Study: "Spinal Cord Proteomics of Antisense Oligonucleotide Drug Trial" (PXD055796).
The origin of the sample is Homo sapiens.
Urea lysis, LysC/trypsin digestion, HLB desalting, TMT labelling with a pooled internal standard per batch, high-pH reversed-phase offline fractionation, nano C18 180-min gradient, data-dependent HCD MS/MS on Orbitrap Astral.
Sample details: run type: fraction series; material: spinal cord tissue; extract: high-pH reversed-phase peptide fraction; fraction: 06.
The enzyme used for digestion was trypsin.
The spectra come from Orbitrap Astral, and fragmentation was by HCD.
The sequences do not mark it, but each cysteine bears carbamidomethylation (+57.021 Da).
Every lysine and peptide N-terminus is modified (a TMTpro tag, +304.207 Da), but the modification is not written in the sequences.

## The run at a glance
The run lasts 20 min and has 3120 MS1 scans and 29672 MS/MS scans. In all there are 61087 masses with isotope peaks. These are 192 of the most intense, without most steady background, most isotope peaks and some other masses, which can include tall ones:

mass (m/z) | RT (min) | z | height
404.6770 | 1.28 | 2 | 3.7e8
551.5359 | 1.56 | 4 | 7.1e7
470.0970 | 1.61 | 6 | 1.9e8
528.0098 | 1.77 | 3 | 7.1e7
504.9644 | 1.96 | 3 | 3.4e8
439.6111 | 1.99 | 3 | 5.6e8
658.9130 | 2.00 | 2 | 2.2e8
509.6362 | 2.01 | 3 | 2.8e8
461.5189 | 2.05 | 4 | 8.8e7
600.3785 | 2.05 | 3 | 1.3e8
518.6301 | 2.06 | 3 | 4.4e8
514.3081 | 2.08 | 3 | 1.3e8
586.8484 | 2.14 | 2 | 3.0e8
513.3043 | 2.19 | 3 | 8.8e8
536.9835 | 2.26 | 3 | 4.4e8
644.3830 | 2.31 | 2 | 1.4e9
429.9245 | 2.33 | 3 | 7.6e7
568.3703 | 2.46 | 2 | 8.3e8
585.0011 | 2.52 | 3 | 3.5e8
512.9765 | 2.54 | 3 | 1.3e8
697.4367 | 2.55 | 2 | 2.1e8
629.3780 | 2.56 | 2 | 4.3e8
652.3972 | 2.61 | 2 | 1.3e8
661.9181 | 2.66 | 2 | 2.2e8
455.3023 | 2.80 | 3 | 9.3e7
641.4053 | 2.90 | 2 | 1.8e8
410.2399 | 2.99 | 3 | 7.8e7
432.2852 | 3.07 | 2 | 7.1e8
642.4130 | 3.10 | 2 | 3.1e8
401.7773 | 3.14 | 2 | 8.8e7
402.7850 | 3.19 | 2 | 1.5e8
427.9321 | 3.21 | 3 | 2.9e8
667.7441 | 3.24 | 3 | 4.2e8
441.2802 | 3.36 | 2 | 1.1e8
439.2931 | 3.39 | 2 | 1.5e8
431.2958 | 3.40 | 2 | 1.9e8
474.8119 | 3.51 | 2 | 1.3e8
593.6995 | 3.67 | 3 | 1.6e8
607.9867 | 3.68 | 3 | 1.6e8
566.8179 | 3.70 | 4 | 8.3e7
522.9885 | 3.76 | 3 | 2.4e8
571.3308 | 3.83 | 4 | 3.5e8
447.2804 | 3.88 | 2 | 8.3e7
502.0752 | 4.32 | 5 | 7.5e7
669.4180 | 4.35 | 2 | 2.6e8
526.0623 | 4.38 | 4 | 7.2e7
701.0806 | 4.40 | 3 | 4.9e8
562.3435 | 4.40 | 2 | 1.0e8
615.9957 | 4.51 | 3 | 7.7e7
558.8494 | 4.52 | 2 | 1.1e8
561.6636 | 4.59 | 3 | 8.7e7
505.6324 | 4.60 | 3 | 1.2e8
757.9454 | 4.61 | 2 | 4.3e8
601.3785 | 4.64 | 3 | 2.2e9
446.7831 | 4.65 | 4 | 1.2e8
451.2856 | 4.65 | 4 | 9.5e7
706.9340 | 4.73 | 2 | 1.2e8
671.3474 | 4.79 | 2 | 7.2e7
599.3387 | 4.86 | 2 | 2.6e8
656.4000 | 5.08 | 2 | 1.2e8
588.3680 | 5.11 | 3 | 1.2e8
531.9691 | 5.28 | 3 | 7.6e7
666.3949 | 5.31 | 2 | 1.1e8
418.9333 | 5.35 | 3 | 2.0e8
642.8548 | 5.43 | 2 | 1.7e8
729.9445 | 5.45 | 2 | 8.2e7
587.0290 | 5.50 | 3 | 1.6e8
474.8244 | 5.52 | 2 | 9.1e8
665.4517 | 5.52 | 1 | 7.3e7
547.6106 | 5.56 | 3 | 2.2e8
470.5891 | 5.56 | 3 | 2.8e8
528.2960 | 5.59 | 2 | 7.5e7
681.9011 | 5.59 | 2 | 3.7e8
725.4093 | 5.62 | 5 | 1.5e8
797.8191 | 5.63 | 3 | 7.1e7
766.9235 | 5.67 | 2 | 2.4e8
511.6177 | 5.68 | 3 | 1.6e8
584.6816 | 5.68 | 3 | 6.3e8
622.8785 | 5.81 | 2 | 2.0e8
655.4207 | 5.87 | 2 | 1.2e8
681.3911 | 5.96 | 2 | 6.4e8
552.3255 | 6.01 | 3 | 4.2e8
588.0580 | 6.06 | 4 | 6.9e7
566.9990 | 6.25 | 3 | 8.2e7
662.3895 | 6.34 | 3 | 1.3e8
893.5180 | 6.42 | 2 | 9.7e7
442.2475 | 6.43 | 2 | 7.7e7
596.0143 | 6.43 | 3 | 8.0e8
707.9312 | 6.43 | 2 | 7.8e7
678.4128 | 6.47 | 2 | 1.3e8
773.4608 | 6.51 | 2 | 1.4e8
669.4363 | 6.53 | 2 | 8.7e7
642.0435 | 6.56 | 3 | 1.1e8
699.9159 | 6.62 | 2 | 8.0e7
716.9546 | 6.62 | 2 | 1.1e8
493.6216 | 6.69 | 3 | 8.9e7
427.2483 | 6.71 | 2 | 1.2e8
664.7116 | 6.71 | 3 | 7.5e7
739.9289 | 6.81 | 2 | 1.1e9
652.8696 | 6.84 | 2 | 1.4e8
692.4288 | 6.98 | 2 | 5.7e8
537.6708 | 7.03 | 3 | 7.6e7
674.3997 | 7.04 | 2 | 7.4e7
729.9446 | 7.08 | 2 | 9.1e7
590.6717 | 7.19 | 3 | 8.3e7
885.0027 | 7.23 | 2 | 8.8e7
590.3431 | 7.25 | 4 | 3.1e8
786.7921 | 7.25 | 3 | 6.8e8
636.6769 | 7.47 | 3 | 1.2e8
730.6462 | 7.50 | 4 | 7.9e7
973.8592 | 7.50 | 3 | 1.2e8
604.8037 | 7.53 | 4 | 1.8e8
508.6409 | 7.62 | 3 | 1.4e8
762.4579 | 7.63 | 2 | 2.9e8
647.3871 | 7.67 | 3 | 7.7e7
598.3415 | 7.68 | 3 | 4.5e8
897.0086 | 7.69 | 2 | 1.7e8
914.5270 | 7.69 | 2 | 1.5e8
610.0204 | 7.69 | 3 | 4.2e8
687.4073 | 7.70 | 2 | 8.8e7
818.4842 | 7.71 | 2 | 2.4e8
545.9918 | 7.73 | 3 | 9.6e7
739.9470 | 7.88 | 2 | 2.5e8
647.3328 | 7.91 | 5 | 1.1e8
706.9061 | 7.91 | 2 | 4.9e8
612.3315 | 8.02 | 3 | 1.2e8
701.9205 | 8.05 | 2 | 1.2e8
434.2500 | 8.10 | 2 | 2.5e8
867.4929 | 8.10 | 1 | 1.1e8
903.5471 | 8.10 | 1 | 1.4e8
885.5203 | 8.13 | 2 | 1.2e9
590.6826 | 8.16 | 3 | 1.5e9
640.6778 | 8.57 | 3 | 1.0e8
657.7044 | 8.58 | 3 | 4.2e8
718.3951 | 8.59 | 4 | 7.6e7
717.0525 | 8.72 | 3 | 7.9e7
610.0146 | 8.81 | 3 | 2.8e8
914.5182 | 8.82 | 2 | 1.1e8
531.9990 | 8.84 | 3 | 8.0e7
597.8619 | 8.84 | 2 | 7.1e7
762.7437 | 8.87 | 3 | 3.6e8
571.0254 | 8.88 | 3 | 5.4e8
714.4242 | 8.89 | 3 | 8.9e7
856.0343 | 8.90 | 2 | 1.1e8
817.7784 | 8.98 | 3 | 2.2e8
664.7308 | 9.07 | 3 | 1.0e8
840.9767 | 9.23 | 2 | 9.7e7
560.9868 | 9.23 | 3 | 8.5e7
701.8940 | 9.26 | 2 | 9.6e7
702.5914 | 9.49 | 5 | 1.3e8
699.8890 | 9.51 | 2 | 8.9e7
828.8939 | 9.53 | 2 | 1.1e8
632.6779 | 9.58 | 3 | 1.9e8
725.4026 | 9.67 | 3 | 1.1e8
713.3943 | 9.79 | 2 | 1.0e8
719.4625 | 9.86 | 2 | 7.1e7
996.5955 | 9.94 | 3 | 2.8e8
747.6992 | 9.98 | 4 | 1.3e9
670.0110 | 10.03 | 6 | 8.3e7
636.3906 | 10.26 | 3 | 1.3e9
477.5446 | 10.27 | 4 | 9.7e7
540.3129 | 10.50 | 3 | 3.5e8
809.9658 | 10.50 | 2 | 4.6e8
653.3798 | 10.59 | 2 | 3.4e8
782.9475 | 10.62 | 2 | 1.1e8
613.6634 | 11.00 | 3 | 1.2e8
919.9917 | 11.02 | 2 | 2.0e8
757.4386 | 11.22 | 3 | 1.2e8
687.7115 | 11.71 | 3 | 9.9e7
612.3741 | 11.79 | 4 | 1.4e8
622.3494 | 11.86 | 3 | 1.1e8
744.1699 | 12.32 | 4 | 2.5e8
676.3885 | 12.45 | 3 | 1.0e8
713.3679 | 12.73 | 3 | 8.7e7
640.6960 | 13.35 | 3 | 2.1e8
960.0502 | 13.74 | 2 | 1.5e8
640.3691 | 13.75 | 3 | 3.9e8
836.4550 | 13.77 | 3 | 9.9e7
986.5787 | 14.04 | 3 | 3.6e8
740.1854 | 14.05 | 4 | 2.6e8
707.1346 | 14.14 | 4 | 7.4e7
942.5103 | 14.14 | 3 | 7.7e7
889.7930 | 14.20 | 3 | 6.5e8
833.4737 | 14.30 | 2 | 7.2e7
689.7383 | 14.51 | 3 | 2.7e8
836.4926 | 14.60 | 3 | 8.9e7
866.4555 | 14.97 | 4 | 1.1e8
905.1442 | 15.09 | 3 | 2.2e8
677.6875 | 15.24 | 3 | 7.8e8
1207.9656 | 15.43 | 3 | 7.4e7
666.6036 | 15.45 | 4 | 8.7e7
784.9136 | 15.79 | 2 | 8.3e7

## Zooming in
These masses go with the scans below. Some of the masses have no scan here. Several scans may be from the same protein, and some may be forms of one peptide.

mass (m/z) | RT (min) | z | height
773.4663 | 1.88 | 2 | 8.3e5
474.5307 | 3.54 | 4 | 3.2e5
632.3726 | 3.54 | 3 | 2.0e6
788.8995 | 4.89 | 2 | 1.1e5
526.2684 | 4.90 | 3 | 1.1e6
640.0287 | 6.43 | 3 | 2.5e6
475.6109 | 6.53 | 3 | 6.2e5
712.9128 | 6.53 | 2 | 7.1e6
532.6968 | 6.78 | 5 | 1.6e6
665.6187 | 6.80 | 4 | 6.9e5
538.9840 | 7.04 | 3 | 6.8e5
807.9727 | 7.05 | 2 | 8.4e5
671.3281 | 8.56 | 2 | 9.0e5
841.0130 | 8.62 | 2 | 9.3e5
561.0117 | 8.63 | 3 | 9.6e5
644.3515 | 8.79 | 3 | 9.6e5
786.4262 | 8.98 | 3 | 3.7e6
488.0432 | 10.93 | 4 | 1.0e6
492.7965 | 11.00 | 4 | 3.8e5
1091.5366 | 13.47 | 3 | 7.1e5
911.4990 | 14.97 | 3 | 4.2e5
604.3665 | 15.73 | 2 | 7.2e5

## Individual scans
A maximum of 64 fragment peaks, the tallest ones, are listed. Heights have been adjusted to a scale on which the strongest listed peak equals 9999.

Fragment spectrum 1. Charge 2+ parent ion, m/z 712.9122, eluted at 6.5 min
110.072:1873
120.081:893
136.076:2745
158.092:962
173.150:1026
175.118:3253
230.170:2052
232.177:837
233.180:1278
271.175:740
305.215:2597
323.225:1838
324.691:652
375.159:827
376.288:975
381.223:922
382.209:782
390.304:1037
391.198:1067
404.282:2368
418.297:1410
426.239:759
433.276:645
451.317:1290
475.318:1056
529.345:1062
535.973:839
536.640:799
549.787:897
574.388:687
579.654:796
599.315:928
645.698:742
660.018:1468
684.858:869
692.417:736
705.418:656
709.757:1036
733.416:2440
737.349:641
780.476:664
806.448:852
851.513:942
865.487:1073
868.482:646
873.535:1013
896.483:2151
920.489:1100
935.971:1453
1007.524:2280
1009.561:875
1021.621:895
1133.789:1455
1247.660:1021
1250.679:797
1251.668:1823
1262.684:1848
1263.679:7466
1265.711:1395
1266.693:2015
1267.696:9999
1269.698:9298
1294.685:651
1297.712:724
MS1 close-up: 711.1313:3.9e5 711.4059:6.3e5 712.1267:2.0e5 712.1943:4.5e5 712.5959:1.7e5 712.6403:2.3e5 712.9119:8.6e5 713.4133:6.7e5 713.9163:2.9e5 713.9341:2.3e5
Interpretation: LSNNYLQIR
Est. probability: 0.99
Peaks accounted for:
- 136.076: Imm-Y
- 158.092: y1-NH3
- 175.118: y1
- 271.175: y2-NH3
- 305.215: intact tag
- 390.304: a1
- 391.198: NYL internal
- 418.297: b1
- 529.345: y4
- 705.418: a4
- 733.416: b4
- 806.448: y6
- 868.482: a5
- 896.483: b5
- 920.489: y7
- 1007.524: y8
- 1009.561: b6

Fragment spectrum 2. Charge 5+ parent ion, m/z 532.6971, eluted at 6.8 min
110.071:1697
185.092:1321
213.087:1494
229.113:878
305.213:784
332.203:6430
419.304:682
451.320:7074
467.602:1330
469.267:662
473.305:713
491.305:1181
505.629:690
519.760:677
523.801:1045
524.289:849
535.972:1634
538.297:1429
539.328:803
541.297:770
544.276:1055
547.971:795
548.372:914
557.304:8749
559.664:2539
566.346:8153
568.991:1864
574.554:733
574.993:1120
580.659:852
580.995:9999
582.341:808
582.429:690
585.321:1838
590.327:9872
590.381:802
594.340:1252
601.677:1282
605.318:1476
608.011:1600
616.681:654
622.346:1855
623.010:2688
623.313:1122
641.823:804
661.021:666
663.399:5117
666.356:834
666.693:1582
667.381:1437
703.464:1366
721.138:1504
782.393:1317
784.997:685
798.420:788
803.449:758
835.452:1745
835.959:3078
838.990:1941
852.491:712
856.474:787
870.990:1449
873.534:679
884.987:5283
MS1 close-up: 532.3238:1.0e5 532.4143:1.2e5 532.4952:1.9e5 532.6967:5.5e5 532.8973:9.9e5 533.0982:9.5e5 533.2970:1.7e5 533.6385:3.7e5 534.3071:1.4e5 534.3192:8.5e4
Interpretation: SVVLM[+15.9949]SHLGRPDGVPMPDK
Est. probability: 0.99
Peaks accounted for:
- 110.071: Imm-H
- 185.092: PD-CO internal
- 213.087: PD internal
- 305.213: intact tag
- 332.203: y3++
- 451.320: y1
- 467.602: b10+++
- 473.305: b2-H2O
- 524.289: y7++
- 538.297: b12+++
- 557.304: b13+++
- 566.346: y2
- 590.327: b14+++
- 590.381: b3
- 594.340: b8++
- 663.399: y3
- 666.356: b16+++
- 666.693: b16+++ M+1
- 703.464: b4
- 798.420: b12-NH3++
- 835.452: b13++
- 835.959: b13++ M+1
- 873.534: b6-CH4SO
- 884.987: b14++

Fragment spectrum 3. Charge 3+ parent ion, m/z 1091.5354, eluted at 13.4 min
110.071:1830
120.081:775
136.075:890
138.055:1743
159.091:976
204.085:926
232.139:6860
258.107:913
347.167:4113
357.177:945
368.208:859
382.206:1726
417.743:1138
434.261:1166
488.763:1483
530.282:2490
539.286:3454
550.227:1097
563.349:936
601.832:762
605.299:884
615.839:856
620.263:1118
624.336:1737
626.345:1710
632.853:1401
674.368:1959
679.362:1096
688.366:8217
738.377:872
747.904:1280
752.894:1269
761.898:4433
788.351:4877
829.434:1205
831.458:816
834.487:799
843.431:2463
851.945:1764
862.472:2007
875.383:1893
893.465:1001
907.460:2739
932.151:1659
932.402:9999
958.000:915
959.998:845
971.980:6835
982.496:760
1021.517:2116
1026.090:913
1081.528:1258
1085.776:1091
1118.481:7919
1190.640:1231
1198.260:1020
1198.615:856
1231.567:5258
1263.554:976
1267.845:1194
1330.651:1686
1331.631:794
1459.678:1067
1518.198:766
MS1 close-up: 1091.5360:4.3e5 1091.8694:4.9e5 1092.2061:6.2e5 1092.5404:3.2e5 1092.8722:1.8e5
Interpretation: FSSHVGGTLGQFYQEVLWGSPAASDDGR
Est. probability: 0.99
Peaks accounted for:
- 110.071: Imm-H
- 120.081: Imm-F
- 136.075: Imm-Y
- 159.091: Imm-W
- 232.139: y2
- 258.107: QE internal
- 347.167: y3
- 357.177: QEV internal
- 382.206: b4++
- 488.763: b7++
- 530.282: b8-H2O++
- 539.286: b8++
- 620.263: y6
- 624.336: b10++
- 626.345: b3
- 679.362: b11-H2O++
- 688.366: b11++
- 752.894: b12-H2O++
- 761.898: b12++
- 788.351: y8
- 843.431: b13++
- 862.472: b5
- 875.383: y9
- 907.460: b14++
- 932.402: y10
- 971.980: b15++
- 1021.517: b16++
- 1118.481: y11
- 1190.640: b9
- 1231.567: y12
- 1459.678: y14

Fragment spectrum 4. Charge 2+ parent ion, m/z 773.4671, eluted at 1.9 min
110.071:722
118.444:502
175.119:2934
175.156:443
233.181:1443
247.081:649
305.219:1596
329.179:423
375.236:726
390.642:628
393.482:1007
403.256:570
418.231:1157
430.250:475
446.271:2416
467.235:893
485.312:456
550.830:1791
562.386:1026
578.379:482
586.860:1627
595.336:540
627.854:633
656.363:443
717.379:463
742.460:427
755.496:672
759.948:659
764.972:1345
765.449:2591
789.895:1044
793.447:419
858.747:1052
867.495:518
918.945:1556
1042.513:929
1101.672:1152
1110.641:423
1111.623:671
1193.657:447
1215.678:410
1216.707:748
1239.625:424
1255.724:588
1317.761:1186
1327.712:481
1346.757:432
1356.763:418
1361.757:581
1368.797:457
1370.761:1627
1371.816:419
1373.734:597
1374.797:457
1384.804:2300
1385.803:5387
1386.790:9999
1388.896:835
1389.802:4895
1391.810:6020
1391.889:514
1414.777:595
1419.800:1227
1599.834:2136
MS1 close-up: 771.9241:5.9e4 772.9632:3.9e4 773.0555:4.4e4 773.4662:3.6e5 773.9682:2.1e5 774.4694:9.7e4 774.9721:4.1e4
Interpretation: KYAEAVTR
Est. probability: 0.90
Peaks accounted for:
- 175.119: y1
- 375.236: y3
- 446.271: y4
- 550.830: b4++
- 1371.816: b7

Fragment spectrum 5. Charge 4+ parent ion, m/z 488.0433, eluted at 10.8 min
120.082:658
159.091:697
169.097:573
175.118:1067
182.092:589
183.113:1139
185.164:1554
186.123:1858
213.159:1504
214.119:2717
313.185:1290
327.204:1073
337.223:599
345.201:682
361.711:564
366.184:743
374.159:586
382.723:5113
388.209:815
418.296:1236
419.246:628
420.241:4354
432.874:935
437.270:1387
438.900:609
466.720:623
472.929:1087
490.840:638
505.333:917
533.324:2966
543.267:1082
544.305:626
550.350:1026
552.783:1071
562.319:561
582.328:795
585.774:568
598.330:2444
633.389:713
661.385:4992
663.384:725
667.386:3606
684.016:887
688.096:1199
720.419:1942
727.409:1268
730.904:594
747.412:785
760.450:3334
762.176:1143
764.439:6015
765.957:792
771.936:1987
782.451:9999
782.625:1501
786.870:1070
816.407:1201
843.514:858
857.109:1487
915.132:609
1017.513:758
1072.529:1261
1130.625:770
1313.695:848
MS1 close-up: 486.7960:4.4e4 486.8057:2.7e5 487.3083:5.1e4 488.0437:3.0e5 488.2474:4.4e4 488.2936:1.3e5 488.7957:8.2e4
Interpretation: DIQVIVNVPPT[-18.0106]IQAR
Est. probability: 0.85
Peaks accounted for:
- 175.118: y1
- 313.185: VNV internal
- 327.204: IVN internal
- 382.723: y7++
- 420.241: b1
- 505.333: a2
- 533.324: b2
- 633.389: a3
- 661.385: b3
- 667.386: y6
- 747.412: y7-NH3
- 760.450: b4
- 764.439: y7

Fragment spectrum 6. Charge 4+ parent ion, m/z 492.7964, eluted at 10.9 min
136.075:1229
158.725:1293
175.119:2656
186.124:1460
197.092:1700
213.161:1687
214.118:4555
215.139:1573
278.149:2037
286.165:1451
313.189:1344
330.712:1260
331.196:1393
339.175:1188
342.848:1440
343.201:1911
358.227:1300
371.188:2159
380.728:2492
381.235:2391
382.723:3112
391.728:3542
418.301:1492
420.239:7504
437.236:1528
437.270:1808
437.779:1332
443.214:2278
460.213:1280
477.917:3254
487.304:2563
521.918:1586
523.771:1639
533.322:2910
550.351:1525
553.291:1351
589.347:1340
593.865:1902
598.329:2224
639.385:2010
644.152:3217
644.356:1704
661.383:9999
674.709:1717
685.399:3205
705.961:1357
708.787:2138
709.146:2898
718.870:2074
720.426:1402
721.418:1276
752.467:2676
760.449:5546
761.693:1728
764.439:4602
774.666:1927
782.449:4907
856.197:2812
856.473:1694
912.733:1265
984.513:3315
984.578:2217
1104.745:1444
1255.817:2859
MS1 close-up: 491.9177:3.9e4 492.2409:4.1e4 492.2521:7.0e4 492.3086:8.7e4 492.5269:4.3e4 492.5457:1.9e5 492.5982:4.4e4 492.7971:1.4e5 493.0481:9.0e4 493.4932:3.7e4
Interpretation: DIQVIVNVPPTIQAR as its M+1 isotope
Est. probability: 0.99
Peaks accounted for:
- 175.119: y1
- 286.165: y5-NH3++
- 343.201: y6++
- 382.723: y7-H2O++
- 391.728: y7++
- 420.239: b1
- 487.304: y4
- 533.322: b2
- 644.356: b3-NH3
- 661.383: b3
- 685.399: y6
- 760.449: b4
- 764.439: y7-H2O
- 782.449: y7

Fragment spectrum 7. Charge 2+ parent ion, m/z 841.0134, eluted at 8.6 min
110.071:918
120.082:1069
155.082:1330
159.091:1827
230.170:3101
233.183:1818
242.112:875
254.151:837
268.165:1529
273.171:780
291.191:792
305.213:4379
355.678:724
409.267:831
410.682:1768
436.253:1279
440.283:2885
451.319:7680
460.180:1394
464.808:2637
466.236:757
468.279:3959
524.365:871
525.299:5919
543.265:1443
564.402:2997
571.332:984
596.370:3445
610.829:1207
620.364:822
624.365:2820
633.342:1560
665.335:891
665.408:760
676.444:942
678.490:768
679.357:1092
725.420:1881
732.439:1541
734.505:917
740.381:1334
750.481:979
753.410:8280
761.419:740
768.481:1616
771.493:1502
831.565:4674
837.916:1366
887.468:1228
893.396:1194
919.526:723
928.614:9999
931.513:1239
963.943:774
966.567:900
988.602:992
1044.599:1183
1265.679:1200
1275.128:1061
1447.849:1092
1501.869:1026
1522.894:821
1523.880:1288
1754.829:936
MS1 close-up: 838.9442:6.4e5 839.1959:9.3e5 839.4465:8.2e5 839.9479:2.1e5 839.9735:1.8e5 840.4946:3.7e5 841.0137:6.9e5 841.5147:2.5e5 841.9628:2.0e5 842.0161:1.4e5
Interpretation: YGVEPPGLIK
Est. probability: 0.99
Peaks accounted for:
- 155.082: PG internal
- 268.165: PGL internal
- 305.213: intact tag
- 440.283: a1
- 451.319: y1
- 464.808: y6++
- 468.279: b1
- 525.299: b2
- 564.402: y2
- 596.370: a3
- 624.365: b3
- 725.420: a4
- 734.505: y4
- 753.410: b4
- 831.565: y5
- 928.614: y6

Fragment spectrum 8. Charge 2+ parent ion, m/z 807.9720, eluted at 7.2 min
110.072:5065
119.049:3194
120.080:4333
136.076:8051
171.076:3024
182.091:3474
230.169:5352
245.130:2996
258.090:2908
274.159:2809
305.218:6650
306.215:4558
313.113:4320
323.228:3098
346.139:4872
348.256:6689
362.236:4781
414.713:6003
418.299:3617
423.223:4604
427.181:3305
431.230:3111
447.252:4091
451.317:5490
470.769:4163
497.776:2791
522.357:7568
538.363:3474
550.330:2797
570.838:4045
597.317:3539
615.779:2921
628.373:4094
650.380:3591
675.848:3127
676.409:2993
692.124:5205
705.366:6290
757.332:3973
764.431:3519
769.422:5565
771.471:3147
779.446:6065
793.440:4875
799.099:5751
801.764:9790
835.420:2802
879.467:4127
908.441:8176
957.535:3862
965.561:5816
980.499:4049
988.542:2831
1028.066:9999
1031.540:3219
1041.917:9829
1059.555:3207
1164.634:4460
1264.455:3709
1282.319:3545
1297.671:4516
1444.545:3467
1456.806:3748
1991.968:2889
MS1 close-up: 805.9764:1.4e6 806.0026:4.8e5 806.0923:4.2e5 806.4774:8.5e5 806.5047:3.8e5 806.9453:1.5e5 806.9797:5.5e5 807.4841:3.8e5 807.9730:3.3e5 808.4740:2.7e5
Interpretation: MTLNDTLAK
Est. probability: 0.90
Peaks accounted for:
- 451.317: y1
- 522.357: y2
- 650.380: b3
- 764.431: b4
- 879.467: b5
- 965.561: y6
- 980.499: b6
- 1164.634: b8

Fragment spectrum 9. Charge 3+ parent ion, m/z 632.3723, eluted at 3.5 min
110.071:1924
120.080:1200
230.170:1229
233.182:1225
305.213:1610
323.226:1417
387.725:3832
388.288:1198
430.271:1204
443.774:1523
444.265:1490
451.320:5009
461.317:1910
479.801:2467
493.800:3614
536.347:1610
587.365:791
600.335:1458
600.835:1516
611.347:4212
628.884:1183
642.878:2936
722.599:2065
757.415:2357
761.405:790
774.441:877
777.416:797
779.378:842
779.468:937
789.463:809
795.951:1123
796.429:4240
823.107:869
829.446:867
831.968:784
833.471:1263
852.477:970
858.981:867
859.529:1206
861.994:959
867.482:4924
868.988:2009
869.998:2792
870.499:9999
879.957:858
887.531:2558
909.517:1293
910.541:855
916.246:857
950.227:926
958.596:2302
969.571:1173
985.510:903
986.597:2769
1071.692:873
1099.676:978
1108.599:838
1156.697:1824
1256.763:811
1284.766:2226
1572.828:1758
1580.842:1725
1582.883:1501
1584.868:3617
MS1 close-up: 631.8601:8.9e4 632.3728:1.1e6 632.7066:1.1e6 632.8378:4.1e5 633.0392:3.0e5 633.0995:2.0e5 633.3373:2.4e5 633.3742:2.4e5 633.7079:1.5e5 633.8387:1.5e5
Interpretation: RPSEIVIGQCK
Est. probability: 0.99
Peaks accounted for:
- 305.213: intact tag
- 387.725: b4++
- 444.265: b5++
- 451.320: y1
- 461.317: b1
- 493.800: b6++
- 611.347: y2
- 642.878: b9++
- 757.415: b4-NH3
- 774.441: b4
- 796.429: y4
- 859.529: a5
- 870.499: b5-NH3
- 887.531: b5
- 909.517: y5
- 958.596: a6
- 969.571: b6-NH3
- 986.597: b6
- 1099.676: b7
- 1156.697: b8
- 1256.763: a9
- 1284.766: b9

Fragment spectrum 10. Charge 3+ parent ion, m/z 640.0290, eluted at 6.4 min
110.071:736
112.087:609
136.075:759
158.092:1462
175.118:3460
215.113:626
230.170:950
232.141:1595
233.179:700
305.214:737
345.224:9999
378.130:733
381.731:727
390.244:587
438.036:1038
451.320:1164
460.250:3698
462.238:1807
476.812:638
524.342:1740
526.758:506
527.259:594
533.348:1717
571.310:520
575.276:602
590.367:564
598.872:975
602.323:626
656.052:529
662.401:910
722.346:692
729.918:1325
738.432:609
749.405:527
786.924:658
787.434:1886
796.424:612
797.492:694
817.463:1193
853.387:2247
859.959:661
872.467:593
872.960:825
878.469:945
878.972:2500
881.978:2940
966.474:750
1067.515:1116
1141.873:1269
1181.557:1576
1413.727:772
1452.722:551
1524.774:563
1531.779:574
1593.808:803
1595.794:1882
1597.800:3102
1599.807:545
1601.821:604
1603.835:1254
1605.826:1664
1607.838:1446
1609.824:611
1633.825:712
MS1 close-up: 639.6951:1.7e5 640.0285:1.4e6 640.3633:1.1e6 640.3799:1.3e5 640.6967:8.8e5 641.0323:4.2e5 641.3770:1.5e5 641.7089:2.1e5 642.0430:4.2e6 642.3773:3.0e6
Interpretation: KNTIMFDDIGR
Est. probability: 0.99
Peaks accounted for:
- 112.087: Imm-R-NH3
- 158.092: y1-NH3
- 175.118: y1
- 215.113: y2-NH3
- 232.141: y2
- 305.214: intact tag
- 345.224: y3
- 378.130: FDD internal
- 460.250: y4
- 476.812: b3++
- 524.342: b4-H2O++
- 533.348: b4++
- 575.276: y5
- 598.872: b5++
- 722.346: y6
- 729.918: b7++
- 787.434: b8++
- 853.387: y7
- 966.474: y8
- 1067.515: y9
- 1181.557: y10

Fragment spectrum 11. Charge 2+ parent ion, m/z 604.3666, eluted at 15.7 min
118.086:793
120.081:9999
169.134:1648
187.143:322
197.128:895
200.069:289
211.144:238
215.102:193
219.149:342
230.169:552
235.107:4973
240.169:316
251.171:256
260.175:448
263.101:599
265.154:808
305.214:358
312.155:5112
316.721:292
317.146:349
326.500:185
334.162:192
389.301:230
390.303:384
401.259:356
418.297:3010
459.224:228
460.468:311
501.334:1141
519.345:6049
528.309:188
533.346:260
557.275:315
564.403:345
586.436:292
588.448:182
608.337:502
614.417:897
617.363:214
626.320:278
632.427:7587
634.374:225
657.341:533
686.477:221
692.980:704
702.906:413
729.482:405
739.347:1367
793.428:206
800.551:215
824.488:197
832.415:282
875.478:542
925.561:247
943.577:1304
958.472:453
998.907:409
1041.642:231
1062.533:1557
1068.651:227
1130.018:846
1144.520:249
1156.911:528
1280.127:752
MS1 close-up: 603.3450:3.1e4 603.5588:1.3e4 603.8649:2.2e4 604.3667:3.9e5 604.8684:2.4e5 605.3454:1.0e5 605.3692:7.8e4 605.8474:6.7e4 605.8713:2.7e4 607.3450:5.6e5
Interpretation: ITLPVDFV
Est. probability: 0.99
Peaks accounted for:
- 118.086: y1
- 120.081: Imm-F
- 169.134: PV-CO internal
- 197.128: PV internal
- 211.144: LP internal
- 215.102: VD internal
- 235.107: DF-CO internal
- 263.101: DF internal
- 265.154: y2
- 305.214: intact tag
- 312.155: PVD internal
- 390.303: a1
- 418.297: b1
- 459.224: PVDF internal
- 501.334: b2-H2O
- 519.345: b2
- 614.417: b3-H2O
- 632.427: b3
- 729.482: b4
- 925.561: b6-H2O
- 943.577: b6

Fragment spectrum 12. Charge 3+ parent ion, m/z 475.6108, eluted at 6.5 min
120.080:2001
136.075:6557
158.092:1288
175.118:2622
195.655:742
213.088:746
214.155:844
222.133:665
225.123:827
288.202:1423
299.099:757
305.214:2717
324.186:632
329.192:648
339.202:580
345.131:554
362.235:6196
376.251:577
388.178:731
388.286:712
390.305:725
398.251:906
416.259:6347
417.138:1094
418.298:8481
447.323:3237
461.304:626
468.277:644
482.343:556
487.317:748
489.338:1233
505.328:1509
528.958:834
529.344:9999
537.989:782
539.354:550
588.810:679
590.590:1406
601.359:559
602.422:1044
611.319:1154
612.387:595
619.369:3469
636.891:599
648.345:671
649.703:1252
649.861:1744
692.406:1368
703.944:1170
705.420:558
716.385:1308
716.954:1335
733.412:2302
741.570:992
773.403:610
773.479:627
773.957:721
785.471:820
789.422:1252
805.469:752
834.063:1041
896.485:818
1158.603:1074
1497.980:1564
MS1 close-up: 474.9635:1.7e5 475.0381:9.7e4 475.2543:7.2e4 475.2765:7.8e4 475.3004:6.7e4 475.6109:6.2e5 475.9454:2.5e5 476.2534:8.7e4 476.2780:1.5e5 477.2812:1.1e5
Same neutral mass as scan 1, in a different charge state and at about the same time. Shared peaks include scan 1's b1, b4, y1 and y4.
Interpretation: LSNNYLQIR
Est. probability: 0.99
Peaks accounted for:
- 136.075: Imm-Y
- 158.092: y1-NH3
- 175.118: y1
- 288.202: y2
- 305.214: intact tag
- 390.305: a1
- 398.251: y3-H2O
- 416.259: y3
- 418.298: b1
- 487.317: b2-H2O
- 505.328: b2
- 529.344: y4
- 601.359: b3-H2O
- 619.369: b3
- 692.406: y5
- 705.420: a4
- 716.385: b4-NH3
- 733.412: b4
- 789.422: y6-NH3

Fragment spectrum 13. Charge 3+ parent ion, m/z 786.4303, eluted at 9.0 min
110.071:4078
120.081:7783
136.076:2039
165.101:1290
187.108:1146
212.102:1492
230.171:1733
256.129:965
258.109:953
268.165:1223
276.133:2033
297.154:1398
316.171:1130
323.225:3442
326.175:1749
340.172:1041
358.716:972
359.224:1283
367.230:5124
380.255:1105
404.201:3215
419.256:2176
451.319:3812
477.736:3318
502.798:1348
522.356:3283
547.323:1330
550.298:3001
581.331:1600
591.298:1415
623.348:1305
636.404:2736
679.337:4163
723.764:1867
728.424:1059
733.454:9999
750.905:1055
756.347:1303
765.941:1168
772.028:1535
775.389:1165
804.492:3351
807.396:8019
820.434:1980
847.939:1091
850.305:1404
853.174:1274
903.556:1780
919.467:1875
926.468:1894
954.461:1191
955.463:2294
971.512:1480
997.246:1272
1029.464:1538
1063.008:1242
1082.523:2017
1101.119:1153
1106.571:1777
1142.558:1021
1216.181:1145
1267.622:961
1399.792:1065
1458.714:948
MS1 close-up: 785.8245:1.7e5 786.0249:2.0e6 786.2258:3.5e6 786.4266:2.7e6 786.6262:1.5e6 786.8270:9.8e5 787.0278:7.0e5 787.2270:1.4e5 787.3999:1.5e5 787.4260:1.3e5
Interpretation: NMEQFQVSVSVAPNAK
Est. probability: 0.99
Peaks accounted for:
- 120.081: Imm-F
- 187.108: VS internal
- 212.102: PN internal
- 258.109: EQ internal
- 268.165: VAP internal
- 276.133: QF internal
- 358.716: y4-NH3++
- 367.230: y4++
- 419.256: b1
- 451.319: y1
- 522.356: y2
- 550.298: b2
- 636.404: y3
- 679.337: b3
- 733.454: y4
- 804.492: y5
- 807.396: b4
- 903.556: y6
- 926.468: a5
- 954.461: b5
- 1082.523: b6

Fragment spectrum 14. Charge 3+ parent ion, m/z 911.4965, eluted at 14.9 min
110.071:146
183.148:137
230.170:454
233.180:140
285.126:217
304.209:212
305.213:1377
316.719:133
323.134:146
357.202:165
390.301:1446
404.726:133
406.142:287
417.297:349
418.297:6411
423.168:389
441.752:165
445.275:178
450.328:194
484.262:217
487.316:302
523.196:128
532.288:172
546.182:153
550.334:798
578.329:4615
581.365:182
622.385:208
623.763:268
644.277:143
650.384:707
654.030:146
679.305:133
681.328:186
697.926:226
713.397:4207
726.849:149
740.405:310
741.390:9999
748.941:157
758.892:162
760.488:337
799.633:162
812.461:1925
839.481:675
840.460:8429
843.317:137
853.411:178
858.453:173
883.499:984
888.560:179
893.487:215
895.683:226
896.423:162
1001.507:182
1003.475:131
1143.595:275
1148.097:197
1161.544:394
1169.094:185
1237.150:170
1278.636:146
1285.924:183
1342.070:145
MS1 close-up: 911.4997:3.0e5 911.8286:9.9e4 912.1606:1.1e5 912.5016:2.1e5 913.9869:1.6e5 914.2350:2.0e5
Interpretation: LTIQQLLEQTVSASDADQQALR
Est. probability: 0.60
Peaks accounted for:
- 305.213: intact tag
- 390.301: a1
- 418.297: b1
- 681.328: y13++
- 760.488: b4
- 1003.475: y9
- 1161.544: y11

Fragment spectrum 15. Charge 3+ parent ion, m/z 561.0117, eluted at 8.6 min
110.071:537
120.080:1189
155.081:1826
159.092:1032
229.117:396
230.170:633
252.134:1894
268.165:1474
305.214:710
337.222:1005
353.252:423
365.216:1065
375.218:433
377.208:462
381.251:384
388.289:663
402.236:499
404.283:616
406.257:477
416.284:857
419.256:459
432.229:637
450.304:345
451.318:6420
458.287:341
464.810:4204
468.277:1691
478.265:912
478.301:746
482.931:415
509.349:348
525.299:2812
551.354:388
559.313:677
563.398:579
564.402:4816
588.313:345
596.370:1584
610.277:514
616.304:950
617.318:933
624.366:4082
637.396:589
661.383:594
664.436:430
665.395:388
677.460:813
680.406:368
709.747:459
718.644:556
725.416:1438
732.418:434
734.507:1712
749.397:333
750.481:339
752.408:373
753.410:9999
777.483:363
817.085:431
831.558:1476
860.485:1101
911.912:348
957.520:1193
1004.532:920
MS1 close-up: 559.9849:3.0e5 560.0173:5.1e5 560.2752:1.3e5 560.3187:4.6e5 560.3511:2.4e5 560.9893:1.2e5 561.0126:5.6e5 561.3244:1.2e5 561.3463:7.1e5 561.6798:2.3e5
Same neutral mass as scan 7, at another charge and at about the same time. The peaks in common include scan 7's b2, b3, b4, y1, y2, y4, y5 and y6++.
Interpretation: YGVEPPGLIK
Est. probability: 0.99
Peaks accounted for:
- 155.081: PG internal
- 229.117: VE internal
- 252.134: PPG internal
- 268.165: PGL internal
- 305.214: intact tag
- 365.216: PPGL internal
- 381.251: PGLI internal
- 416.284: y5++
- 451.318: y1
- 464.810: y6++
- 468.277: b1
- 478.301: PPGLI internal
- 525.299: b2
- 564.402: y2
- 596.370: a3
- 624.366: b3
- 725.416: a4
- 734.507: y4
- 753.410: b4
- 831.558: y5
- 1004.532: b7

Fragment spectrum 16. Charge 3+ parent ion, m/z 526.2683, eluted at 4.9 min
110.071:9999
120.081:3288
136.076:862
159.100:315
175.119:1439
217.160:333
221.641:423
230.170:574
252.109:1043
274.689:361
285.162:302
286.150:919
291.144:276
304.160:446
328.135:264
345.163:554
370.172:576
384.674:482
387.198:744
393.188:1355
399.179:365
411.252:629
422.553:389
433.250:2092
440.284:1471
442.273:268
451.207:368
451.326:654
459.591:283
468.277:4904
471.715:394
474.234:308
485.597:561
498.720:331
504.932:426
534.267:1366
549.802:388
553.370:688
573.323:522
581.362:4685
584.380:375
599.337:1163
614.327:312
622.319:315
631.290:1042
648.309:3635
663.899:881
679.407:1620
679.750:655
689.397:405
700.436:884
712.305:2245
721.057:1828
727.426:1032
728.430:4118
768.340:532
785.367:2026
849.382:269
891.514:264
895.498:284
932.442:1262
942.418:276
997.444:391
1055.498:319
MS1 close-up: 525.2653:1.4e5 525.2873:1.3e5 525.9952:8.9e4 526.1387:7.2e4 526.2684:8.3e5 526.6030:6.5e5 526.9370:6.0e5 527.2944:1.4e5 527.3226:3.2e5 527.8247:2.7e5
Interpretation: YIFHNFM[+15.9949]ER
Est. probability: 0.99
Peaks accounted for:
- 110.071: Imm-H
- 120.081: Imm-F
- 136.076: Imm-Y
- 175.119: y1
- 252.109: HN internal
- 286.150: y2-H2O
- 304.160: y2
- 387.198: y3-CH4SO
- 399.179: FHN internal
- 433.250: b4++
- 440.284: a1
- 468.277: b1
- 498.720: y7++
- 504.932: parent-CH4SO+++
- 534.267: y4-CH4SO
- 553.370: a2
- 581.362: b2
- 648.309: y5-CH4SO
- 700.436: a3
- 712.305: y5
- 728.430: b3
- 785.367: y6-CH4SO
- 932.442: y7-CH4SO

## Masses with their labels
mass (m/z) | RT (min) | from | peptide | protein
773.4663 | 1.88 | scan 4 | KYAEAVTR | PGK1
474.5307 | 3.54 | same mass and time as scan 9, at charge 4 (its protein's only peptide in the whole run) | RPSEIVIGQCK | HRG (rests on one peptide)
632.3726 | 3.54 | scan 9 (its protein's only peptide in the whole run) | RPSEIVIGQCK | HRG (rests on one peptide)
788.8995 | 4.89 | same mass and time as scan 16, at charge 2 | YIFHNFM[+15.9949]ER | ITIH4
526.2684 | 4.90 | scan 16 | YIFHNFM[+15.9949]ER | ITIH4
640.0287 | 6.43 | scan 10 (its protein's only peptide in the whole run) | KNTIMFDDIGR | UBLCP1 (rests on one peptide)
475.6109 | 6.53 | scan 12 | LSNNYLQIR | NCAM1
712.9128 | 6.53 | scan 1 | LSNNYLQIR | NCAM1
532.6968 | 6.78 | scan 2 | SVVLM[+15.9949]SHLGRPDGVPMPDK | PGK1
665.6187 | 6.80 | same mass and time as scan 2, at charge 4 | SVVLM[+15.9949]SHLGRPDGVPMPDK | PGK1
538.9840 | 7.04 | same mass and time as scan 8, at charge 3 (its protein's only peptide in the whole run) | MTLNDTLAK | UACA (rests on one peptide)
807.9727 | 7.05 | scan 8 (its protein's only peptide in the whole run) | MTLNDTLAK | UACA (rests on one peptide)
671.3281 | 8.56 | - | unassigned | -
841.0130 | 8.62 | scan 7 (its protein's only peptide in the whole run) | YGVEPPGLIK | GAS2 (rests on one peptide)
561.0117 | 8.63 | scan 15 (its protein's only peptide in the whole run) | YGVEPPGLIK | GAS2 (rests on one peptide)
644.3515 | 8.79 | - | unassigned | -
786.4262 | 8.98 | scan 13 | NMEQFQVSVSVAPNAK | ITIH4
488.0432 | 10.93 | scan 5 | DIQVIVNVPPT[-18.0106]IQAR | NCAM1
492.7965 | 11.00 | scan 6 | DIQVIVNVPPTIQAR as its M+1 isotope | NCAM1
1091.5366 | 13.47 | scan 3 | FSSHVGGTLGQFYQEVLWGSPAASDDGR | ITIH4
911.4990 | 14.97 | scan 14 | LTIQQLLEQTVSASDADQQALR (uncertain) | ITIH4, if the peptide is right
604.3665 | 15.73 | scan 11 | ITLPVDFV | PGK1

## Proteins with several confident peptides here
- Scans 1, 5, 6 and 12: 2 peptides of Neural cell adhesion molecule 1 (NCAM1, P13591). These scans cover residues 169-177 and 203-217 of its 858 residues.
- Scans 2, 4 and 11: 3 peptides of Phosphoglycerate kinase 1 (PGK1, P00558). These scans cover residues 57-75, 280-287 and 323-330 of its 417 residues.
- Scans 3, 13 and 16: 3 peptides of Inter-alpha-trypsin inhibitor heavy chain H4 (ITIH4, Q14624). These scans cover residues 124-139, 538-546 and 867-894 of its 930 residues. Scan 14 may belong here too.